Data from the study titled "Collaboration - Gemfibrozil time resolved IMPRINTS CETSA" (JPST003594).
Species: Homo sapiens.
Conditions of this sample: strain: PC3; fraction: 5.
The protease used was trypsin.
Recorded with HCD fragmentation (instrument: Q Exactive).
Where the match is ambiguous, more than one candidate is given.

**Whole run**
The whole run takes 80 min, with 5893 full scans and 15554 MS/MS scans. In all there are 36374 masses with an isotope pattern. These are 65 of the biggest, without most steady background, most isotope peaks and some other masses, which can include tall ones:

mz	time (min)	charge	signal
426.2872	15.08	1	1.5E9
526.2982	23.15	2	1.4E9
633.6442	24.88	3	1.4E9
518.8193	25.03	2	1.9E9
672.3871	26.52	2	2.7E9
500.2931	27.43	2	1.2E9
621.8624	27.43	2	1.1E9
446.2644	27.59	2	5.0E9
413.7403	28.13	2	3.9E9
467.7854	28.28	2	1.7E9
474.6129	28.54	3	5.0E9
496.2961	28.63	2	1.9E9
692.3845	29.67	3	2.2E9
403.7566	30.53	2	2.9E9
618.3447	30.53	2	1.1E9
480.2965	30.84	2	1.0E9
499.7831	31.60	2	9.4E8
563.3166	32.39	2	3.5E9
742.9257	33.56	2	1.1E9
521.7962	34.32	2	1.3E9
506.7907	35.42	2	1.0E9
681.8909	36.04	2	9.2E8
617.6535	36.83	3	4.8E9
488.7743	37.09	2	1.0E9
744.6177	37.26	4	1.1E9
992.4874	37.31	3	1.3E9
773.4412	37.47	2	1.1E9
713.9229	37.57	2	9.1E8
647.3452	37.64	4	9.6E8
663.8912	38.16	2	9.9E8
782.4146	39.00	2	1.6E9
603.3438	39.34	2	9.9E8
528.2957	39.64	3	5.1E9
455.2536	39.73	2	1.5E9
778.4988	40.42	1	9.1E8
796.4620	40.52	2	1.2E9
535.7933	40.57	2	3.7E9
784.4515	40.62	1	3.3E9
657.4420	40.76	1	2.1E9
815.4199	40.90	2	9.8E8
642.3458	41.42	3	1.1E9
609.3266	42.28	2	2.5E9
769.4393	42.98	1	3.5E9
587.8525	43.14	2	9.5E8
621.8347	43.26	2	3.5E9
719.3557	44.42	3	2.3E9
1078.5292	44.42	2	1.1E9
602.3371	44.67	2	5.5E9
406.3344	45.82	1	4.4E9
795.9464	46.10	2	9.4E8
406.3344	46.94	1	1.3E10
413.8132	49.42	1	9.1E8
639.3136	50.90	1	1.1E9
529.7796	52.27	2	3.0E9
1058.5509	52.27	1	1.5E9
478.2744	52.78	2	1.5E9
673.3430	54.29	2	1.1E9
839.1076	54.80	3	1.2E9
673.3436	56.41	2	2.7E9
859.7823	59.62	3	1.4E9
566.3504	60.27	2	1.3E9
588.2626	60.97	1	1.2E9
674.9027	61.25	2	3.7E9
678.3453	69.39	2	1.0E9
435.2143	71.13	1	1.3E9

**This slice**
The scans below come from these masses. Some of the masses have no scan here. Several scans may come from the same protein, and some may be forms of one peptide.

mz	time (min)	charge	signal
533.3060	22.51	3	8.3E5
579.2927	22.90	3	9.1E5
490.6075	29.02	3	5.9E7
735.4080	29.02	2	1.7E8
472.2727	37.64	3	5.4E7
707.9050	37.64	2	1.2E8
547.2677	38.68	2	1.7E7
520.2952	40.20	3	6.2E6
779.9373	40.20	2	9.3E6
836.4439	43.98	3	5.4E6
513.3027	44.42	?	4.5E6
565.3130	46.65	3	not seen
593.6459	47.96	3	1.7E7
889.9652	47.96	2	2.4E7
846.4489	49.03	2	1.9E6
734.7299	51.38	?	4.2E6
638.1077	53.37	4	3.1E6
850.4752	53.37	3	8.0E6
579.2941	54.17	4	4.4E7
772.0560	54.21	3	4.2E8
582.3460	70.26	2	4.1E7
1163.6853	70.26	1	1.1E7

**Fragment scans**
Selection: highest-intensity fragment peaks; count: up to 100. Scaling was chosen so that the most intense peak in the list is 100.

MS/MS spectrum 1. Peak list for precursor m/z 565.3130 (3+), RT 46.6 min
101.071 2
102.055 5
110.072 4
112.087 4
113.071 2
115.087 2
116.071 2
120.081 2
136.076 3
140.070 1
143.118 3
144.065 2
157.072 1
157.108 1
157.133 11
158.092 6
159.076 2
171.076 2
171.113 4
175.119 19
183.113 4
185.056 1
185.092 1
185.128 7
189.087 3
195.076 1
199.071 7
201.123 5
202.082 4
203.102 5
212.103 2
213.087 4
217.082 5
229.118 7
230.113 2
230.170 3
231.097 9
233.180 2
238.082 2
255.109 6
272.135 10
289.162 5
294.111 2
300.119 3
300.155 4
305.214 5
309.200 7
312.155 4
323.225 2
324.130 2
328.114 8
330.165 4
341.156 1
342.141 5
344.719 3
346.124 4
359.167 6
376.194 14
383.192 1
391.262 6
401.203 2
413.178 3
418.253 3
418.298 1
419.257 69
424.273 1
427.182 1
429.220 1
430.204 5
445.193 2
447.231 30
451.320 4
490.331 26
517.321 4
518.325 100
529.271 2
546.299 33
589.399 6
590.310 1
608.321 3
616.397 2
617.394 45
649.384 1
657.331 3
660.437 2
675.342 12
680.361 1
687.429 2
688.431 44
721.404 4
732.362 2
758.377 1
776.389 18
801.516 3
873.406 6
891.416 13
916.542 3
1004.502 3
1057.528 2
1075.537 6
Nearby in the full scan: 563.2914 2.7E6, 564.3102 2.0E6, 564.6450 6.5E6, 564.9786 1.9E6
Fragment assignments: 175.119 = y1 +R; 289.162 = y2 +N; 376.194 = y3 +S; 447.231 = y4 +A; 546.299 = y5 +V; 675.342 = y6 +E; 776.389 = y7 +T; 891.416 = y8 +D; 1004.502 = y9 +L; 1075.537 = y10 +A; 419.257 = b1 +[+304.2071]-N; 518.325 = b2 +V; 617.394 = b3 +V; 688.431 = b4 +A; 801.516 = b5 +L; 916.542 = b6 +D; 157.108 = y1-H2O; 158.092 = y1-NH3; 272.135 = y2-NH3; 359.167 = y3-NH3; 429.220 = y4-H2O; 430.204 = y4-NH3; 529.271 = y5-NH3; 657.331 = y6-H2O; 758.377 = y7-H2O; 873.406 = y8-H2O; 1057.528 = y10-H2O; 391.262 = a1; 490.331 = a2; 589.399 = a3; 660.437 = a4; 143.118 = int. VA-CO; 157.133 = int. AL-CO; 159.076 = int. AS; 171.113 = int. VA; 185.128 = int. AL; 189.087 = int. DT-CO; 199.071 = int. DT-H2O; 201.123 = int. LD-CO; 202.082 = int. SN; 203.102 = int. TE-CO; 213.087 = int. TE-H2O; 217.082 = int. DT; 229.118 = int. LD; 231.097 = int. TE; 300.155 = int. ALD; 312.155 = int. LDT-H2O; 328.114 = int. DTE-H2O; 330.165 = int. LDT; 346.124 = int. DTE; 401.203 = int. ALDT; 445.193 = int. DTEV; 102.055 = immonium E; 112.087 = immonium R-NH3; 305.214 = intact tag
Possible identities:
#1 [+304.2071]-NVVALDTEVASNR at M+2	secure, 99%
Protein: Low-density lipoprotein receptor (LDLR, P01130)

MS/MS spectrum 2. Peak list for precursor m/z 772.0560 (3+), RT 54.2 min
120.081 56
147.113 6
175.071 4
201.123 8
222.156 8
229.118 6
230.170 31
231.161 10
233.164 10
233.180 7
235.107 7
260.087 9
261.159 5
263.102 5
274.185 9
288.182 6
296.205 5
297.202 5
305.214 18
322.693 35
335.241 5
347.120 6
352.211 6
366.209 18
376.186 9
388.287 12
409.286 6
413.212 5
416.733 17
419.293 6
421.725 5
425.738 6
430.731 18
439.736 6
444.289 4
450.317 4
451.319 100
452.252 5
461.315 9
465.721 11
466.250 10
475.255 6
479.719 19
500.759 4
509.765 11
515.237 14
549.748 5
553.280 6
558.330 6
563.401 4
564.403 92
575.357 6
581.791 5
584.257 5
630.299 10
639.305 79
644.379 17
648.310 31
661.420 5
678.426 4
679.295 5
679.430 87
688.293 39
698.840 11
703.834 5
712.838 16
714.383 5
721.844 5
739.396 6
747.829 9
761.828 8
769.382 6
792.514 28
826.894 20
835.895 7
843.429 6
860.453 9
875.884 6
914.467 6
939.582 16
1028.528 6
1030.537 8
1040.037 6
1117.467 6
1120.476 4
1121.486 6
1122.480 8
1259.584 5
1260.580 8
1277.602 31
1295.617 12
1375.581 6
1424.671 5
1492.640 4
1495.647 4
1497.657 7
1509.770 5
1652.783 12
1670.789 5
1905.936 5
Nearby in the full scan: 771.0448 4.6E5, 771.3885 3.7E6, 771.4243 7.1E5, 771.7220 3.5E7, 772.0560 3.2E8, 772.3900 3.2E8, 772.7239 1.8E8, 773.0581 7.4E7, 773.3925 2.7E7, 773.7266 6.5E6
Fragment assignments: 451.319 = y1 +K[+304.2071]; 564.403 = y2 +L; 679.430 = y3 +D; 792.514 = y4 +L; 939.582 = y5 +F; 461.315 = b1 +[+304.2071]-R; 231.161 = b1++; 575.357 = b2 +N; 288.182 = b2++; 479.719 = b5++ +S[+79.9663]SE; 515.237 = b6++ +A; 1375.581 = b10; 688.293 = b10++; 761.828 = b11++ +F; 875.884 = b13++ +LD; 661.420 = y3-H2O; 558.330 = b2-NH3; 644.379 = b3-H3PO4; 322.693 = b3-H3PO4++; 366.209 = b4-H3PO4++; 860.453 = b5-H3PO4; 430.731 = b5-H3PO4++; 466.250 = b6-H3PO4++; 509.765 = b7-H3PO4++; 549.748 = b7-H2O++; 553.280 = b8-H3PO4++; 581.791 = b9-H3PO4++; 1277.602 = b10-H3PO4; 639.305 = b10-H3PO4++; 1424.671 = b11-H3PO4; 712.838 = b11-H3PO4++; 769.382 = b12-H3PO4++; 1652.783 = b13-H3PO4; 826.894 = b13-H3PO4++; 739.396 = prec-H3PO4+++; 175.071 = int. SS; 201.123 = int. LD-CO; 229.118 = int. LD; 233.164 = int. FL-CO; 235.107 = int. DF-CO; 260.087 = int. SGD; 261.159 = int. FL; 263.102 = int. DF; 347.120 = int. SSGD; 376.186 = int. DFL; 120.081 = immonium F; 305.214 = intact tag
Possible identities:
#1 [+304.2071]-RNS[+79.9663]SEASSGDFLDLK[+304.2071]	secure, 99%
Protein: Jupiter microtubule associated homolog 1 (JPT1, Q9UK76)

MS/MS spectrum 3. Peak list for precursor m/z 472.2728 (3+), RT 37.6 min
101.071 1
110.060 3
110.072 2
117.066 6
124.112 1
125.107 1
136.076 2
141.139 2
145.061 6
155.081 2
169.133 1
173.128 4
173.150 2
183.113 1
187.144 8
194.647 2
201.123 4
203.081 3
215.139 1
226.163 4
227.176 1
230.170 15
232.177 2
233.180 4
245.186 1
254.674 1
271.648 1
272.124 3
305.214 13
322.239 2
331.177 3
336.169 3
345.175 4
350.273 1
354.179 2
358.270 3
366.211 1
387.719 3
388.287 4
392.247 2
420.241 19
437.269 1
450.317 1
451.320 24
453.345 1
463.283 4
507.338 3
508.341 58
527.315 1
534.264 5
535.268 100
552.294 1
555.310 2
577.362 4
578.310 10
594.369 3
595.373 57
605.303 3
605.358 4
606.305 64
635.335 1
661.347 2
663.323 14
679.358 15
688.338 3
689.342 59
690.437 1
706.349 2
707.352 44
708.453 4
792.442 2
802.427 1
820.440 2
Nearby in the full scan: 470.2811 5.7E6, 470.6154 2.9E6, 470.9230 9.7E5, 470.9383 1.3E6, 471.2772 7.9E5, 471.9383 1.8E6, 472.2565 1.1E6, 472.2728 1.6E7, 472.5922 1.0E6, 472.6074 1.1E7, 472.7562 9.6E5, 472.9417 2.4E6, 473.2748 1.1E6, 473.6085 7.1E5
Fragment assignments: 451.320 = y1 +K[+304.2071]; 226.163 = y1++; 508.341 = y2 +G; 254.674 = y2++; 595.373 = y3 +S; 708.453 = y4 +L; 420.241 = b1 +[+304.2071]-D; 535.268 = b2 +D; 606.305 = b3 +A; 707.352 = b4 +T; 820.440 = b5 +L; 577.362 = y3-H2O; 689.342 = b4-H2O; 802.427 = b5-H2O; 392.247 = a1; 578.310 = a3; 679.358 = a4; 792.442 = a5; 117.066 = int. SG-CO; 145.061 = int. SG; 173.128 = int. LS-CO; 183.113 = int. LS-H2O; 187.144 = int. TL-CO; 201.123 = int. LS; 215.139 = int. TL; 305.214 = intact tag
Possible identities:
#1 [+304.2071]-DDATLSGK[+304.2071]	secure, 99%
Protein: 28 kDa heat- and acid-stable phosphoprotein (PDAP1, Q13442)

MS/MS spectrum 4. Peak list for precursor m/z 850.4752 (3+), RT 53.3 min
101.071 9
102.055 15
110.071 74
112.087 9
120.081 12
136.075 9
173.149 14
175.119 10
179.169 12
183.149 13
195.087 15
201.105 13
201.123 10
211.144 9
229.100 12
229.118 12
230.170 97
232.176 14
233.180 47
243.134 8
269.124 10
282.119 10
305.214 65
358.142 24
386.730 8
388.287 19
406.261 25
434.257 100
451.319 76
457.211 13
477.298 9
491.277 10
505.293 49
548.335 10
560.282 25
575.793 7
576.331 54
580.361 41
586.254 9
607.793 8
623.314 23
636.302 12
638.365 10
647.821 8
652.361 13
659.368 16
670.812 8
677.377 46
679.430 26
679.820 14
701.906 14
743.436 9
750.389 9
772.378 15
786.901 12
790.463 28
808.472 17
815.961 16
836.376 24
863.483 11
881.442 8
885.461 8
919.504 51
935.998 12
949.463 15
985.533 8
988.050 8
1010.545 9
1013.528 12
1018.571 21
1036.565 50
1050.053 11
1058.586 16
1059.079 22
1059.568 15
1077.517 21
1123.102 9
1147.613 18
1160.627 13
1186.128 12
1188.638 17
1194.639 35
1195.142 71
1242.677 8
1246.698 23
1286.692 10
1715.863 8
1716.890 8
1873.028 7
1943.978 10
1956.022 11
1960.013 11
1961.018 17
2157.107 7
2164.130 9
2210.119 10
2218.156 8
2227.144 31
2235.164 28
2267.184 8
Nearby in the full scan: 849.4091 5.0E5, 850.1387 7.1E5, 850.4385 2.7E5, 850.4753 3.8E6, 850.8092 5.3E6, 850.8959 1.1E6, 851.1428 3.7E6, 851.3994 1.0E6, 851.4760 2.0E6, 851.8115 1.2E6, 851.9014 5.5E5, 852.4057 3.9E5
Fragment assignments: 451.319 = y1 +K[+304.2071]; 580.361 = y2 +E; 679.430 = y3 +V; 808.472 = y4 +E; 1036.565 = y6 +PM; 1246.698 = y8 +PL; 701.906 = y9++ +R; 815.961 = y11++ +VE; 1873.028 = y13 +LE; 1058.586 = y16++ +AAT; 434.257 = b1 +[+304.2071]-E; 505.293 = b2 +A; 576.331 = b3 +A; 677.377 = b4 +T; 790.463 = b5 +L; 919.504 = b6 +E; 1018.571 = b7 +V; 1147.613 = b8 +E; 652.361 = b9++ +R; 935.998 = b14++; 985.533 = b15++ +V; 1050.053 = b16++ +E; 659.368 = b4-H2O; 1286.692 = b9-NH3; 406.261 = a1; 477.298 = a2; 548.335 = a3; 358.142 = int. PME; 457.211 = int. PMEV; 586.254 = int. PMEVE; 102.055 = immonium E; 112.087 = immonium R-NH3; 305.214 = intact tag; 1059.079 = y16++ M+1
Possible identities:
#1 [+304.2071]-EAATLEVERPLPMEVEK[+304.2071]	secure, 99%
Protein: Hepatoma-derived growth factor (HDGF, P51858)

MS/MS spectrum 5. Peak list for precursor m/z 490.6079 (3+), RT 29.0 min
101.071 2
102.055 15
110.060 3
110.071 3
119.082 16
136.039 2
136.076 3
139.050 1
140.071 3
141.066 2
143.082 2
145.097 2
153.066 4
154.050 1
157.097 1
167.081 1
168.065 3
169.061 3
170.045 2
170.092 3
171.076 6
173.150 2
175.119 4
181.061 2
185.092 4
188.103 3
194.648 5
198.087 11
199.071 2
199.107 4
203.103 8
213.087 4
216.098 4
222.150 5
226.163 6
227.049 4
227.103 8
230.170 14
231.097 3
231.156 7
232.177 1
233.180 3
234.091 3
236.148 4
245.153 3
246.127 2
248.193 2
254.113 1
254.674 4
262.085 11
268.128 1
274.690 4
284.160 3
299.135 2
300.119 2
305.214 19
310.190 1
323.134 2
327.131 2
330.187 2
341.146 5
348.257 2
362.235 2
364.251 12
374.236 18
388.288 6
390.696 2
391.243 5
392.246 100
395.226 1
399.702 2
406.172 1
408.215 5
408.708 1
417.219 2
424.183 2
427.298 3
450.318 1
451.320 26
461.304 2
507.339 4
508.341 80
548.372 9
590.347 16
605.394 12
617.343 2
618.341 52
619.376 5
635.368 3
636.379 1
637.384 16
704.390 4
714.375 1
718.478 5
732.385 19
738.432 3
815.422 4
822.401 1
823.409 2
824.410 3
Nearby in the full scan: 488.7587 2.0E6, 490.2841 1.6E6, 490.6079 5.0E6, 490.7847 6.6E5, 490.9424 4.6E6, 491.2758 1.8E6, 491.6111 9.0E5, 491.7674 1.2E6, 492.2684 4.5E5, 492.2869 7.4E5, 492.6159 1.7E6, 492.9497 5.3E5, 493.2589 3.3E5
Fragment assignments: 451.320 = y1 +K[+304.2071]; 226.163 = y1++; 508.341 = y2 +G; 254.674 = y2++; 637.384 = y3 +E; 738.432 = y4 +T; 392.246 = b1 +[+304.2071]-S; 618.341 = b3 +PE; 732.385 = b4 +N; 619.376 = y3-H2O; 310.190 = y3-H2O++; 714.375 = b4-H2O; 815.422 = b5-H2O; 364.251 = a1; 461.304 = a2; 590.347 = a3; 704.390 = a4; 188.103 = int. NT-CO; 198.087 = int. NT-H2O; 199.107 = int. PE-CO; 203.103 = int. TE-CO; 213.087 = int. TE-H2O; 216.098 = int. NT; 227.103 = int. PE; 231.097 = int. TE; 323.134 = int. PEN-H2O; 341.146 = int. PEN; 102.055 = immonium E; 305.214 = intact tag
Possible identities:
#1 [+304.2071]-SPENTEGK[+304.2071]	secure, 99%
Protein: High mobility group nucleosome-binding domain-containing protein 3 (HMGN3, Q15651)

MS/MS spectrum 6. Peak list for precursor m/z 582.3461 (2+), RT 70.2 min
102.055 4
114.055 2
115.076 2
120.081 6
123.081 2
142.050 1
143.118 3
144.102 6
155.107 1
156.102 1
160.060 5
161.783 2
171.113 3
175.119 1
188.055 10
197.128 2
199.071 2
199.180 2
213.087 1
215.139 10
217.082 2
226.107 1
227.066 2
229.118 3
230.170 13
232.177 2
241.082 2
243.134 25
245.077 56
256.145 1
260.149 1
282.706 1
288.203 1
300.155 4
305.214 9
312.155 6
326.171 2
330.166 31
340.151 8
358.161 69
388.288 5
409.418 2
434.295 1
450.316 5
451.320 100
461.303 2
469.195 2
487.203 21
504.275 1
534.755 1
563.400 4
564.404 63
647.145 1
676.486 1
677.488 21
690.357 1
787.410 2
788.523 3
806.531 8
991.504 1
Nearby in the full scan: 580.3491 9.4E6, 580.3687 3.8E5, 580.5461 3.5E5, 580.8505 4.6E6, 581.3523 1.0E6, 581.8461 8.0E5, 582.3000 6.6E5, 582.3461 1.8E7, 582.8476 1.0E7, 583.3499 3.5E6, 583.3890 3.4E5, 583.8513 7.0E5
Fragment assignments: 451.320 = y1 +K[+304.2071]; 564.404 = y2 +I; 677.488 = y3 +L; 806.531 = y4 +E; 243.134 = b2 +EI; 358.161 = b3 +D; 487.203 = b4 +E; 434.295 = y1-NH3; 788.523 = y4-H2O; 340.151 = b3-H2O; 469.195 = b4-H2O; 102.055 = a1; 215.139 = a2; 330.166 = a3; 217.082 = int. DE-CO; 227.066 = int. DE-H2O; 229.118 = int. ID; 245.077 = int. DE; 305.214 = intact tag
Possible identities:
#1 EIDELIK[+304.2071]	probable, 95%
Protein: Ribosome maturation protein SBDS (SBDS, Q9Y3A5) (or a close relative)

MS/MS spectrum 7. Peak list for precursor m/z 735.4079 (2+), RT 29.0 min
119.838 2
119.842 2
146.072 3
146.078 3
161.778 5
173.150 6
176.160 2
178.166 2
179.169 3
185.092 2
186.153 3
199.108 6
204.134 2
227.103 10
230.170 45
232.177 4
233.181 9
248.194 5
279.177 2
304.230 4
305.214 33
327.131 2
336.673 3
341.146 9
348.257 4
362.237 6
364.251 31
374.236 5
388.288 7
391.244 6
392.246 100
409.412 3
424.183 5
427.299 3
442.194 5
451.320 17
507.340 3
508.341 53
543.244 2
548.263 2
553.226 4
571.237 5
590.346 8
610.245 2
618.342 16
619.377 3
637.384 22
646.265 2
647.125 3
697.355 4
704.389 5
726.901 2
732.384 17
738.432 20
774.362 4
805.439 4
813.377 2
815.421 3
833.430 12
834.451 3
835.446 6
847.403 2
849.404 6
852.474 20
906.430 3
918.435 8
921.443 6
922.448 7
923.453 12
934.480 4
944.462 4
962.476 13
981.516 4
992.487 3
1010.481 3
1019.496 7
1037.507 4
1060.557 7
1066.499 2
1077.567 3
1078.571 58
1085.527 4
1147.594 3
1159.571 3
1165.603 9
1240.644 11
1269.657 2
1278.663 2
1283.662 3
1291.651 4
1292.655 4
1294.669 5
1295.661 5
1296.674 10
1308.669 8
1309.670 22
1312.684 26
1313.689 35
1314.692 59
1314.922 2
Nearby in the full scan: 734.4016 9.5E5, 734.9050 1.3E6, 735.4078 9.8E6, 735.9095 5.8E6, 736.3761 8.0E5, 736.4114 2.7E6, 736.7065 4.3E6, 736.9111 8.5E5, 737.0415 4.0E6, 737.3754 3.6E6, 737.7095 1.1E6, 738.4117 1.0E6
Same neutral mass as scan 5, at another charge and at about the same time. Shared peaks include that scan's b1, b3, b4, y1, y2, y3 and y4.
Fragment assignments: 451.320 = y1 +K[+304.2071]; 508.341 = y2 +G; 637.384 = y3 +E; 738.432 = y4 +T; 852.474 = y5 +N; 981.516 = y6 +E; 1078.571 = y7 +P; 392.246 = b1 +[+304.2071]-S; 618.342 = b3 +PE; 732.384 = b4 +N; 833.430 = b5 +T; 962.476 = b6 +E; 1019.496 = b7 +G; 619.377 = y3-H2O; 835.446 = y5-NH3; 1060.557 = y7-H2O; 815.421 = b5-H2O; 944.462 = b6-H2O; 364.251 = a1; 590.346 = a3; 704.389 = a4; 805.439 = a5; 934.480 = a6; 726.901 = prec-NH3++; 199.108 = int. PE-CO; 227.103 = int. PE; 341.146 = int. PEN; 442.194 = int. PENT; 571.237 = int. PENTE; 305.214 = intact tag
Possible identities:
#1 [+304.2071]-SPENTEGK[+304.2071]	secure, 99%
Protein: High mobility group nucleosome-binding domain-containing protein 3 (HMGN3, Q15651)

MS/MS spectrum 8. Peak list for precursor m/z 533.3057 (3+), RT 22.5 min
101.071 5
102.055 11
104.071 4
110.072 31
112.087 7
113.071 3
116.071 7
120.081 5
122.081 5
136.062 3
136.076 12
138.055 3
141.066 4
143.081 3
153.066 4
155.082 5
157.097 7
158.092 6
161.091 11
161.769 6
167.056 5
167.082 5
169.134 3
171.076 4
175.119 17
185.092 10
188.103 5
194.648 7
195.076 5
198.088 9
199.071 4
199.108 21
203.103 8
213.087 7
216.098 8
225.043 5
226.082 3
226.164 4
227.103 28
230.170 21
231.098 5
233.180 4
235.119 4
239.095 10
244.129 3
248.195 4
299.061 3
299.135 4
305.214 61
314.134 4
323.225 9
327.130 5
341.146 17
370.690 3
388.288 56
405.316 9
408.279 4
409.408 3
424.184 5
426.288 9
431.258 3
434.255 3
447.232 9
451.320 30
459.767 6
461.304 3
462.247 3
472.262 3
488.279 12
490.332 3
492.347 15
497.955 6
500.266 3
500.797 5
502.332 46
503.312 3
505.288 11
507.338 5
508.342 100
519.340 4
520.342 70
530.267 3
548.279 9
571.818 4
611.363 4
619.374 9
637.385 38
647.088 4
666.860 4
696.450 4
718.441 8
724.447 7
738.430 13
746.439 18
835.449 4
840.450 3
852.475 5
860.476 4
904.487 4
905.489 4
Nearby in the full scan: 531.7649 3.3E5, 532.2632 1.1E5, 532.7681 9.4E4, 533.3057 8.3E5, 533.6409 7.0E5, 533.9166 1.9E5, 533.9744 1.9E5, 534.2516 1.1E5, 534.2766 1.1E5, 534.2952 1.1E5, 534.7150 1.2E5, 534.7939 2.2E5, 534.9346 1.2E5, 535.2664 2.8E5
Compared with scan 5, the neutral mass is about 128.09 Da heavier. Shared peaks include scan 5's y1, y1++, y2, y3 and y4. Moved by the same mass: scan 5's b1 to 520.342 (b2 here), b3 to 746.439 (b4 here), b4 to 860.476 (b5 here).
Fragment assignments: 451.320 = y1 +K[+304.2071]; 226.164 = y1++; 508.342 = y2 +G; 637.385 = y3 +E; 738.430 = y4 +T; 852.475 = y5 +N; 520.342 = b2 +K[+304.2071]S; 746.439 = b4 +PE; 860.476 = b5 +N; 490.332 = y2-H2O; 619.374 = y3-H2O; 835.449 = y5-NH3; 502.332 = b2-H2O; 503.312 = b2-NH3; 472.262 = b6-H2O++; 405.316 = a1; 492.347 = a2; 718.441 = a4; 314.134 = int. SPE; 341.146 = int. PEN; 102.055 = immonium E; 305.214 = intact tag
Possible identities:
#1 K[+304.2071]SPENTEGK[+304.2071]	favoured, 80%
#2 [+304.2071]-KSPENTEGK[+304.2071]	outside chance, 10%
Protein: High mobility group nucleosome-binding domain-containing protein 3 (HMGN3, Q15651)

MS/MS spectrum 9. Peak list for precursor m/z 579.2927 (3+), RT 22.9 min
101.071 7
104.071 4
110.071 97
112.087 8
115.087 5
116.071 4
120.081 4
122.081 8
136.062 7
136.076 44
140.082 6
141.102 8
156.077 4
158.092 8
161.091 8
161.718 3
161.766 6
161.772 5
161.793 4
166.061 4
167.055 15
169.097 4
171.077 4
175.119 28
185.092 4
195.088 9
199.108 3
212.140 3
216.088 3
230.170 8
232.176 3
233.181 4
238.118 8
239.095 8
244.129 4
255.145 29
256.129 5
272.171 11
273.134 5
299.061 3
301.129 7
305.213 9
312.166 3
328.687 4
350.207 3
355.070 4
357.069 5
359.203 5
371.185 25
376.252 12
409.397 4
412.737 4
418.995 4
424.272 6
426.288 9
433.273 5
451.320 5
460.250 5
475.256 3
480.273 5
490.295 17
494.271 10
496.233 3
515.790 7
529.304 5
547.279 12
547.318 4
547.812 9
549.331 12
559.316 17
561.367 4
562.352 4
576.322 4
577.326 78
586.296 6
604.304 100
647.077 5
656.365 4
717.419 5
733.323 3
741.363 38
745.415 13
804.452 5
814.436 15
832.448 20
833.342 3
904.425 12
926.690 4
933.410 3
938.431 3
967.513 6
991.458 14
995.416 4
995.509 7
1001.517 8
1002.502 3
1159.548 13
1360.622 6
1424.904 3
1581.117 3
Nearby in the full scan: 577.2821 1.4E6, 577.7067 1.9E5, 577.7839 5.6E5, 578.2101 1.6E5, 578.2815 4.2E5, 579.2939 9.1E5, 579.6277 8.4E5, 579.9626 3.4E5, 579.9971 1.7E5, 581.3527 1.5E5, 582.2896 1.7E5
Fragment assignments: 175.119 = y1 +R; 272.171 = y2 +P; 359.203 = y3 +S; 460.250 = y4 +T; 547.279 = y5 +S; 604.304 = y6 +G; 741.363 = y7 +H; 371.185 = y7++; 904.425 = y8 +Y; 991.458 = y9 +S; 496.233 = y9++; 1159.548 = y11 +PA; 1360.622 = y14 +GGS; 376.252 = b1 +[+304.2071]-A; 433.273 = b2 +G; 490.295 = b3 +G; 577.326 = b4 +S; 745.415 = b6 +PA; 832.448 = b7 +S; 995.509 = b8 +Y; 158.092 = y1-NH3; 255.145 = y2-NH3; 586.296 = y6-H2O; 559.316 = b4-H2O; 656.365 = b5-H2O; 814.436 = b7-H2O; 549.331 = a4; 717.419 = a6; 804.452 = a7; 967.513 = a8; 141.102 = int. PA-CO; 169.097 = int. PA; 185.092 = int. SP; 195.088 = int. HG; 238.118 = int. SPA-H2O; 256.129 = int. SPA; 273.134 = int. YH-CO; 301.129 = int. YH; 110.071 = immonium H; 112.087 = immonium R-NH3; 136.076 = immonium Y; 305.213 = intact tag
Possible identities:
#1 [+304.2071]-AGGSPASYHGSTSPR	secure, 99%
Protein: Isoform 2 of Epsin-2 (EPN2, O95208-2) (or a close relative)

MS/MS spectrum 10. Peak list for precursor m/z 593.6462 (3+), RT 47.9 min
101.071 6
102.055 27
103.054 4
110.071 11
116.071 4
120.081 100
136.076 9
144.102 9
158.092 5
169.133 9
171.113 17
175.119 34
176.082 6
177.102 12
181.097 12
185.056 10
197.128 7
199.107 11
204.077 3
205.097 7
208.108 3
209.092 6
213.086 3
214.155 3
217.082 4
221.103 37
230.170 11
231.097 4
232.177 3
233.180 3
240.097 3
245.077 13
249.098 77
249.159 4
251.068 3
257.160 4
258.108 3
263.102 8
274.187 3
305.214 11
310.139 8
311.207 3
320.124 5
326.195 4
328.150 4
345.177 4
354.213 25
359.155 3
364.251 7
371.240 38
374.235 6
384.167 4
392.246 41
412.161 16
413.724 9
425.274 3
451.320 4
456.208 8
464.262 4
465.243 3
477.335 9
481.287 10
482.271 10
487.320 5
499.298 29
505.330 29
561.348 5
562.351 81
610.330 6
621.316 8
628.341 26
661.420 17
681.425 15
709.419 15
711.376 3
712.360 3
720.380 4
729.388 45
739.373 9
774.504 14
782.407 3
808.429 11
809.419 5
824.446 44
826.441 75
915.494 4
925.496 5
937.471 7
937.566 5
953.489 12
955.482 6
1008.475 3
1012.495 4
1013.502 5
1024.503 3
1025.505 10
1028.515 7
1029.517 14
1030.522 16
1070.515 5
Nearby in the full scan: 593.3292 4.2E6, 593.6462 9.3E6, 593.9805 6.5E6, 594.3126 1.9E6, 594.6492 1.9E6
Fragment assignments: 175.119 = y1 +R; 274.187 = y2 +V; 371.240 = y3 +P; 499.298 = y4 +Q; 628.341 = y5 +E; 729.388 = y6 +T; 826.441 = y7 +P; 413.724 = y7++; 955.482 = y8 +E; 1070.515 = y9 +D; 392.246 = b1 +[+304.2071]-S; 505.330 = b2 +L; 562.351 = b3 +G; 709.419 = b4 +F; 824.446 = b5 +D; 953.489 = b6 +E; 158.092 = y1-NH3; 257.160 = y2-NH3; 354.213 = y3-NH3; 481.287 = y4-H2O; 482.271 = y4-NH3; 610.330 = y5-H2O; 711.376 = y6-H2O; 712.360 = y6-NH3; 808.429 = y7-H2O; 809.419 = y7-NH3; 937.471 = y8-H2O; 487.320 = b2-H2O; 364.251 = a1; 477.335 = a2; 681.425 = a4; 925.496 = a6; 169.133 = int. PV-CO; 171.113 = int. LG; 177.102 = int. GF-CO; 181.097 = int. PT-H2O; 197.128 = int. PV; 199.107 = int. PT; 205.097 = int. GF; 213.086 = int. TE-H2O; 217.082 = int. DE-CO; 231.097 = int. TE; 240.097 = int. EQ-H2O; 245.077 = int. DE; 258.108 = int. EQ; 263.102 = int. FD; 310.139 = int. EPT-H2O; 320.124 = int. GFD; 328.150 = int. EPT; 359.155 = int. TEQ; 456.208 = int. PTEQ; 101.071 = immonium Q; 102.055 = immonium E; 120.081 = immonium F; 305.214 = intact tag
Possible identities:
#1 [+304.2071]-SLGFDEPTEQPVR	secure, 99%
Protein: Jupiter microtubule associated homolog 1 (JPT1, Q9UK76)

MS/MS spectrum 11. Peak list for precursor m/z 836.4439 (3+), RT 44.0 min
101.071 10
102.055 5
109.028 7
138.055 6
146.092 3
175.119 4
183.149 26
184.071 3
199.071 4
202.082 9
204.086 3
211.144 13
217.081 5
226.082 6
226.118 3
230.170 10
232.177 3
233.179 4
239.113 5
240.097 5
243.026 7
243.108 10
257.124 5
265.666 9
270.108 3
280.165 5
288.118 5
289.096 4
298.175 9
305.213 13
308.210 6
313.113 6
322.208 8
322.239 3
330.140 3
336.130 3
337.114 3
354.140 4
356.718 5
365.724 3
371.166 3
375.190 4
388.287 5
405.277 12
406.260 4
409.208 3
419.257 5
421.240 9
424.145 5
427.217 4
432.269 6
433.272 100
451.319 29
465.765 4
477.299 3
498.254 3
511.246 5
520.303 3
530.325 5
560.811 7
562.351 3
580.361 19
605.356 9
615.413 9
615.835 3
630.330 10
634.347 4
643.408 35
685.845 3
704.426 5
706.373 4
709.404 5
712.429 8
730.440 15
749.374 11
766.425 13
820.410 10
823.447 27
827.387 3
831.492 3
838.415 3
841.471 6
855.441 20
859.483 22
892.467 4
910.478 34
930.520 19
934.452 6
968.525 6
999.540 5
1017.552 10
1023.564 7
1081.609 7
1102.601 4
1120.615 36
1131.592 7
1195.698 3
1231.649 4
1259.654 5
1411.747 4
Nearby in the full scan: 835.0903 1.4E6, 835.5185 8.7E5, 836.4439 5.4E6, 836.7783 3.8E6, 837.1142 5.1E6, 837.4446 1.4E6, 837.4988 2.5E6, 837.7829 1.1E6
Fragment assignments: 451.319 = y1 +K[+304.2071]; 580.361 = y2 +E; 709.404 = y3 +E; 766.425 = y4 +G; 823.447 = y5 +G; 910.478 = y6 +S; 1023.564 = y7 +L; 1120.615 = y8 +P; 560.811 = y8++; 433.272 = b1 +[+304.2071]-Q; 530.325 = b2 +P; 643.408 = b3 +L; 730.440 = b4 +S; 859.483 = b5 +E; 930.520 = b6 +A; 1017.552 = b7 +S; 1131.592 = b8 +N; 1259.654 = b9 +Q; 562.351 = y2-H2O; 892.467 = y6-H2O; 1102.601 = y8-H2O; 1231.649 = y9-NH3; 615.835 = y9-H2O++; 712.429 = b4-H2O; 841.471 = b5-H2O; 999.540 = b7-H2O; 405.277 = a1; 615.413 = a3; 831.492 = a5; 183.149 = int. PL-CO; 184.071 = int. SN-H2O; 199.071 = int. SE-H2O; 202.082 = int. SN; 211.144 = int. PL; 217.081 = int. SE; 226.118 = int. QP; 243.108 = int. NQ; 257.124 = int. QQ; 270.108 = int. SEA-H2O; 280.165 = int. PLS-H2O; 288.118 = int. SEA; 298.175 = int. PLS; 330.140 = int. SNQ; 371.166 = int. NQQ; 427.217 = int. PLSE; 498.254 = int. PLSEA; 101.071 = immonium Q; 102.055 = immonium E; 305.213 = intact tag
Possible identities:
#1 [+304.2071]-QPLSEASNQQPLSGGEEK[+304.2071]	secure, 99%
Protein: Anillin (ANLN, Q9NQW6)
Probable second peptide in the scan: [+304.2071]-NTNDANSC[+57.0215]QIIIPQNQVNR (3+), giving 175.119 = y1; 520.303 = b2; 630.330 = y5; 634.347 = b3; 749.374 = b4; 820.410 = b5; 855.441 = y7; 934.452 = b6; 968.525 = y8; 1081.609 = y9

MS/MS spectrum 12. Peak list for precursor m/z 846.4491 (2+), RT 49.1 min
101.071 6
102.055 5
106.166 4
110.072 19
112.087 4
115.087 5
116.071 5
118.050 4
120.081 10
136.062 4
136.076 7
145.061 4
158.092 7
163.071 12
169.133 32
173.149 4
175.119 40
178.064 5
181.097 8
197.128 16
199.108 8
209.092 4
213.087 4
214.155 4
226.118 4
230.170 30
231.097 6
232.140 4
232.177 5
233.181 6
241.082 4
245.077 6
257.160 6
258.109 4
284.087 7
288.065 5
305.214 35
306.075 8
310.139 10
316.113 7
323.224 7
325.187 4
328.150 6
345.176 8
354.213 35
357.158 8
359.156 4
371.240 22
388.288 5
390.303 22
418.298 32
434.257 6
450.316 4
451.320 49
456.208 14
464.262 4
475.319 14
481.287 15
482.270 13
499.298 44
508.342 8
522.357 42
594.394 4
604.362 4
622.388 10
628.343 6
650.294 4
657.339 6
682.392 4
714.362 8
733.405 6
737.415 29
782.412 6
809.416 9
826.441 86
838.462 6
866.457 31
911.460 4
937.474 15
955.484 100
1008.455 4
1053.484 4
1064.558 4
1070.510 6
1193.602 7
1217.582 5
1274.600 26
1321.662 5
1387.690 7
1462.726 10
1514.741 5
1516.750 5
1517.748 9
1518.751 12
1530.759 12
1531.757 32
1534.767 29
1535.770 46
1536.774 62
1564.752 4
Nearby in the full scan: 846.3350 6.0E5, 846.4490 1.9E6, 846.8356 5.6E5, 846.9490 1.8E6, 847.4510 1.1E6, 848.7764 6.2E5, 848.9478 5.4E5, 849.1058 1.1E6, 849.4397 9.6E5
Compared with scan 10, the neutral mass is about 87.03 Da lighter. The peaks in common include that scan's y1, y3, y4, y5, y7, y8 and y9. Shifted by that mass: that scan's b2 to 418.298 (b1 here), b3 to 475.319 (b2 here), b4 to 622.388 (b3 here), b5 to 737.415 (b4 here), b6 to 866.457 (b5 here).
Fragment assignments: 175.119 = y1 +R; 371.240 = y3 +PV; 499.298 = y4 +Q; 628.343 = y5 +E; 826.441 = y7 +PT; 955.484 = y8 +E; 1070.510 = y9 +D; 1217.582 = y10 +F; 1274.600 = y11 +G; 418.298 = b1 +[+304.2071]-L; 475.319 = b2 +G; 622.388 = b3 +F; 737.415 = b4 +D; 866.457 = b5 +E; 1064.558 = b7 +PT; 1193.602 = b8 +E; 1321.662 = b9 +Q; 158.092 = y1-NH3; 257.160 = y2-NH3; 354.213 = y3-NH3; 481.287 = y4-H2O; 482.270 = y4-NH3; 809.416 = y7-NH3; 937.474 = y8-H2O; 1053.484 = y9-NH3; 390.303 = a1; 594.394 = a3; 838.462 = a5; 169.133 = int. PV-CO; 181.097 = int. PT-H2O; 197.128 = int. PV; 199.108 = int. PT; 213.087 = int. TE-H2O; 226.118 = int. QP; 231.097 = int. TE; 245.077 = int. DE; 258.109 = int. EQ; 310.139 = int. EPT-H2O; 325.187 = int. QPV; 328.150 = int. EPT; 359.156 = int. TEQ; 456.208 = int. PTEQ; 101.071 = immonium Q; 102.055 = immonium E; 112.087 = immonium R-NH3; 120.081 = immonium F; 305.214 = intact tag
Possible identities:
#1 [+304.2071]-LGFDEPTEQPVR	secure, 99%
Protein: Jupiter microtubule associated homolog 1 (JPT1, Q9UK76)

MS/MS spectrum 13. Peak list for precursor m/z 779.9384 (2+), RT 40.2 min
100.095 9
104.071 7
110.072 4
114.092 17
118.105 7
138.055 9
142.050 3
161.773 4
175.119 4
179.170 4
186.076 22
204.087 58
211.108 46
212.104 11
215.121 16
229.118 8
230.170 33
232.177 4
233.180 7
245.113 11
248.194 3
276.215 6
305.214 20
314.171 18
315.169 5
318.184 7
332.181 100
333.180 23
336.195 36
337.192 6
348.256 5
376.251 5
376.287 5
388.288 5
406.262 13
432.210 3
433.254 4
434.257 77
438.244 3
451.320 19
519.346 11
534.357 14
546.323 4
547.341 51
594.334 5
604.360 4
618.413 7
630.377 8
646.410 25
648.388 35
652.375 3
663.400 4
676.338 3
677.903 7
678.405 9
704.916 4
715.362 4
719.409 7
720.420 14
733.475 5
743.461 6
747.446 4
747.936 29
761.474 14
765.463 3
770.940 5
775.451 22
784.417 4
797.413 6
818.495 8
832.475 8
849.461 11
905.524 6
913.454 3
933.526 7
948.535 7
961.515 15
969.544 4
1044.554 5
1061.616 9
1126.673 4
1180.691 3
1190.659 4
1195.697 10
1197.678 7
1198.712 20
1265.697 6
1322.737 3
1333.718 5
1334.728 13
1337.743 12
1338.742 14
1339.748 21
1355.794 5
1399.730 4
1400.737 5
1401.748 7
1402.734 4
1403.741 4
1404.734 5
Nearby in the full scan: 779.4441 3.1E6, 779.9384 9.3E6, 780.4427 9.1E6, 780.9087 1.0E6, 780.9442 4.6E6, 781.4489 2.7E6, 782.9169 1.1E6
Fragment assignments: 451.320 = y1 +K[+304.2071]; 784.417 = y4 +GEM[+15.9949]; 913.454 = y5 +E; 434.257 = b1 +[+304.2071]-E; 547.341 = b2 +L; 646.410 = b3 +V; 775.451 = b4 +E; 832.475 = b5 +G; 961.515 = b6 +E; 534.357 = y2-CH4SO; 663.400 = y3-CH4SO; 720.420 = y4-CH4SO; 849.461 = y5-CH4SO; 948.535 = y6-CH4SO; 1061.616 = y7-CH4SO; 1044.554 = b7-CH4SO; 406.262 = a1; 519.346 = a2; 618.413 = a3; 933.526 = a6; 747.936 = prec-CH4SO++; 305.214 = intact tag
Possible identities:
#1 [+304.2071]-ELVEGEM[+15.9949]K[+304.2071]	secure, 99%
Protein: Scaffold attachment factor B1 (SAFB, Q15424)

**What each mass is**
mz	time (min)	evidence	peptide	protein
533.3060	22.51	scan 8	K[+304.2071]SPENTEGK[+304.2071] (site uncertain)	HMGN3
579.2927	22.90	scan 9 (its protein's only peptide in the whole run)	[+304.2071]-AGGSPASYHGSTSPR	EPN2 (or a close relative) (rests on one peptide)
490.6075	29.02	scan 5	[+304.2071]-SPENTEGK[+304.2071]	HMGN3
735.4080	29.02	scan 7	[+304.2071]-SPENTEGK[+304.2071]	HMGN3
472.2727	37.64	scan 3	[+304.2071]-DDATLSGK[+304.2071]	PDAP1
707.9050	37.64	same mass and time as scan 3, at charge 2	[+304.2071]-DDATLSGK[+304.2071]	PDAP1
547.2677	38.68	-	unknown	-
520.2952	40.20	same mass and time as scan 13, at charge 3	[+304.2071]-ELVEGEM[+15.9949]K[+304.2071]	SAFB
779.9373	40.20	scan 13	[+304.2071]-ELVEGEM[+15.9949]K[+304.2071]	SAFB
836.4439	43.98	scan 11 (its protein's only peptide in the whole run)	[+304.2071]-QPLSEASNQQPLSGGEEK[+304.2071]	ANLN (rests on one peptide)
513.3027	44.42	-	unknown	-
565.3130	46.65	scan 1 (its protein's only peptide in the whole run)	[+304.2071]-NVVALDTEVASNR at M+2	LDLR (rests on one peptide)
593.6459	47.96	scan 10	[+304.2071]-SLGFDEPTEQPVR	JPT1
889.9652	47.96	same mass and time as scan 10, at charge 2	[+304.2071]-SLGFDEPTEQPVR	JPT1
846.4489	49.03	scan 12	[+304.2071]-LGFDEPTEQPVR	JPT1
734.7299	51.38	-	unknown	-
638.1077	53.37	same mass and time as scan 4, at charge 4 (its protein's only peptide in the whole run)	[+304.2071]-EAATLEVERPLPMEVEK[+304.2071]	HDGF (rests on one peptide)
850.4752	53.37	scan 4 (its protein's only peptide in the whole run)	[+304.2071]-EAATLEVERPLPMEVEK[+304.2071]	HDGF (rests on one peptide)
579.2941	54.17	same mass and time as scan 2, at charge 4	[+304.2071]-RNS[+79.9663]SEASSGDFLDLK[+304.2071]	JPT1
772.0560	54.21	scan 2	[+304.2071]-RNS[+79.9663]SEASSGDFLDLK[+304.2071]	JPT1
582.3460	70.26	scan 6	EIDELIK[+304.2071]	SBDS (or a close relative)
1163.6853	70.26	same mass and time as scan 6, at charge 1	EIDELIK[+304.2071]	SBDS (or a close relative)

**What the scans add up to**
- Scans 2, 10 and 12: 3 peptides of Jupiter microtubule associated homolog 1 (JPT1, Q9UK76). These scans cover residues 31-43 and 85-99 of its 154 residues.
- Scans 5, 7 and 8: 2 peptides of High mobility group nucleosome-binding domain-containing protein 3 (HMGN3, Q15651). These scans cover residues 5-13 of its 99 residues.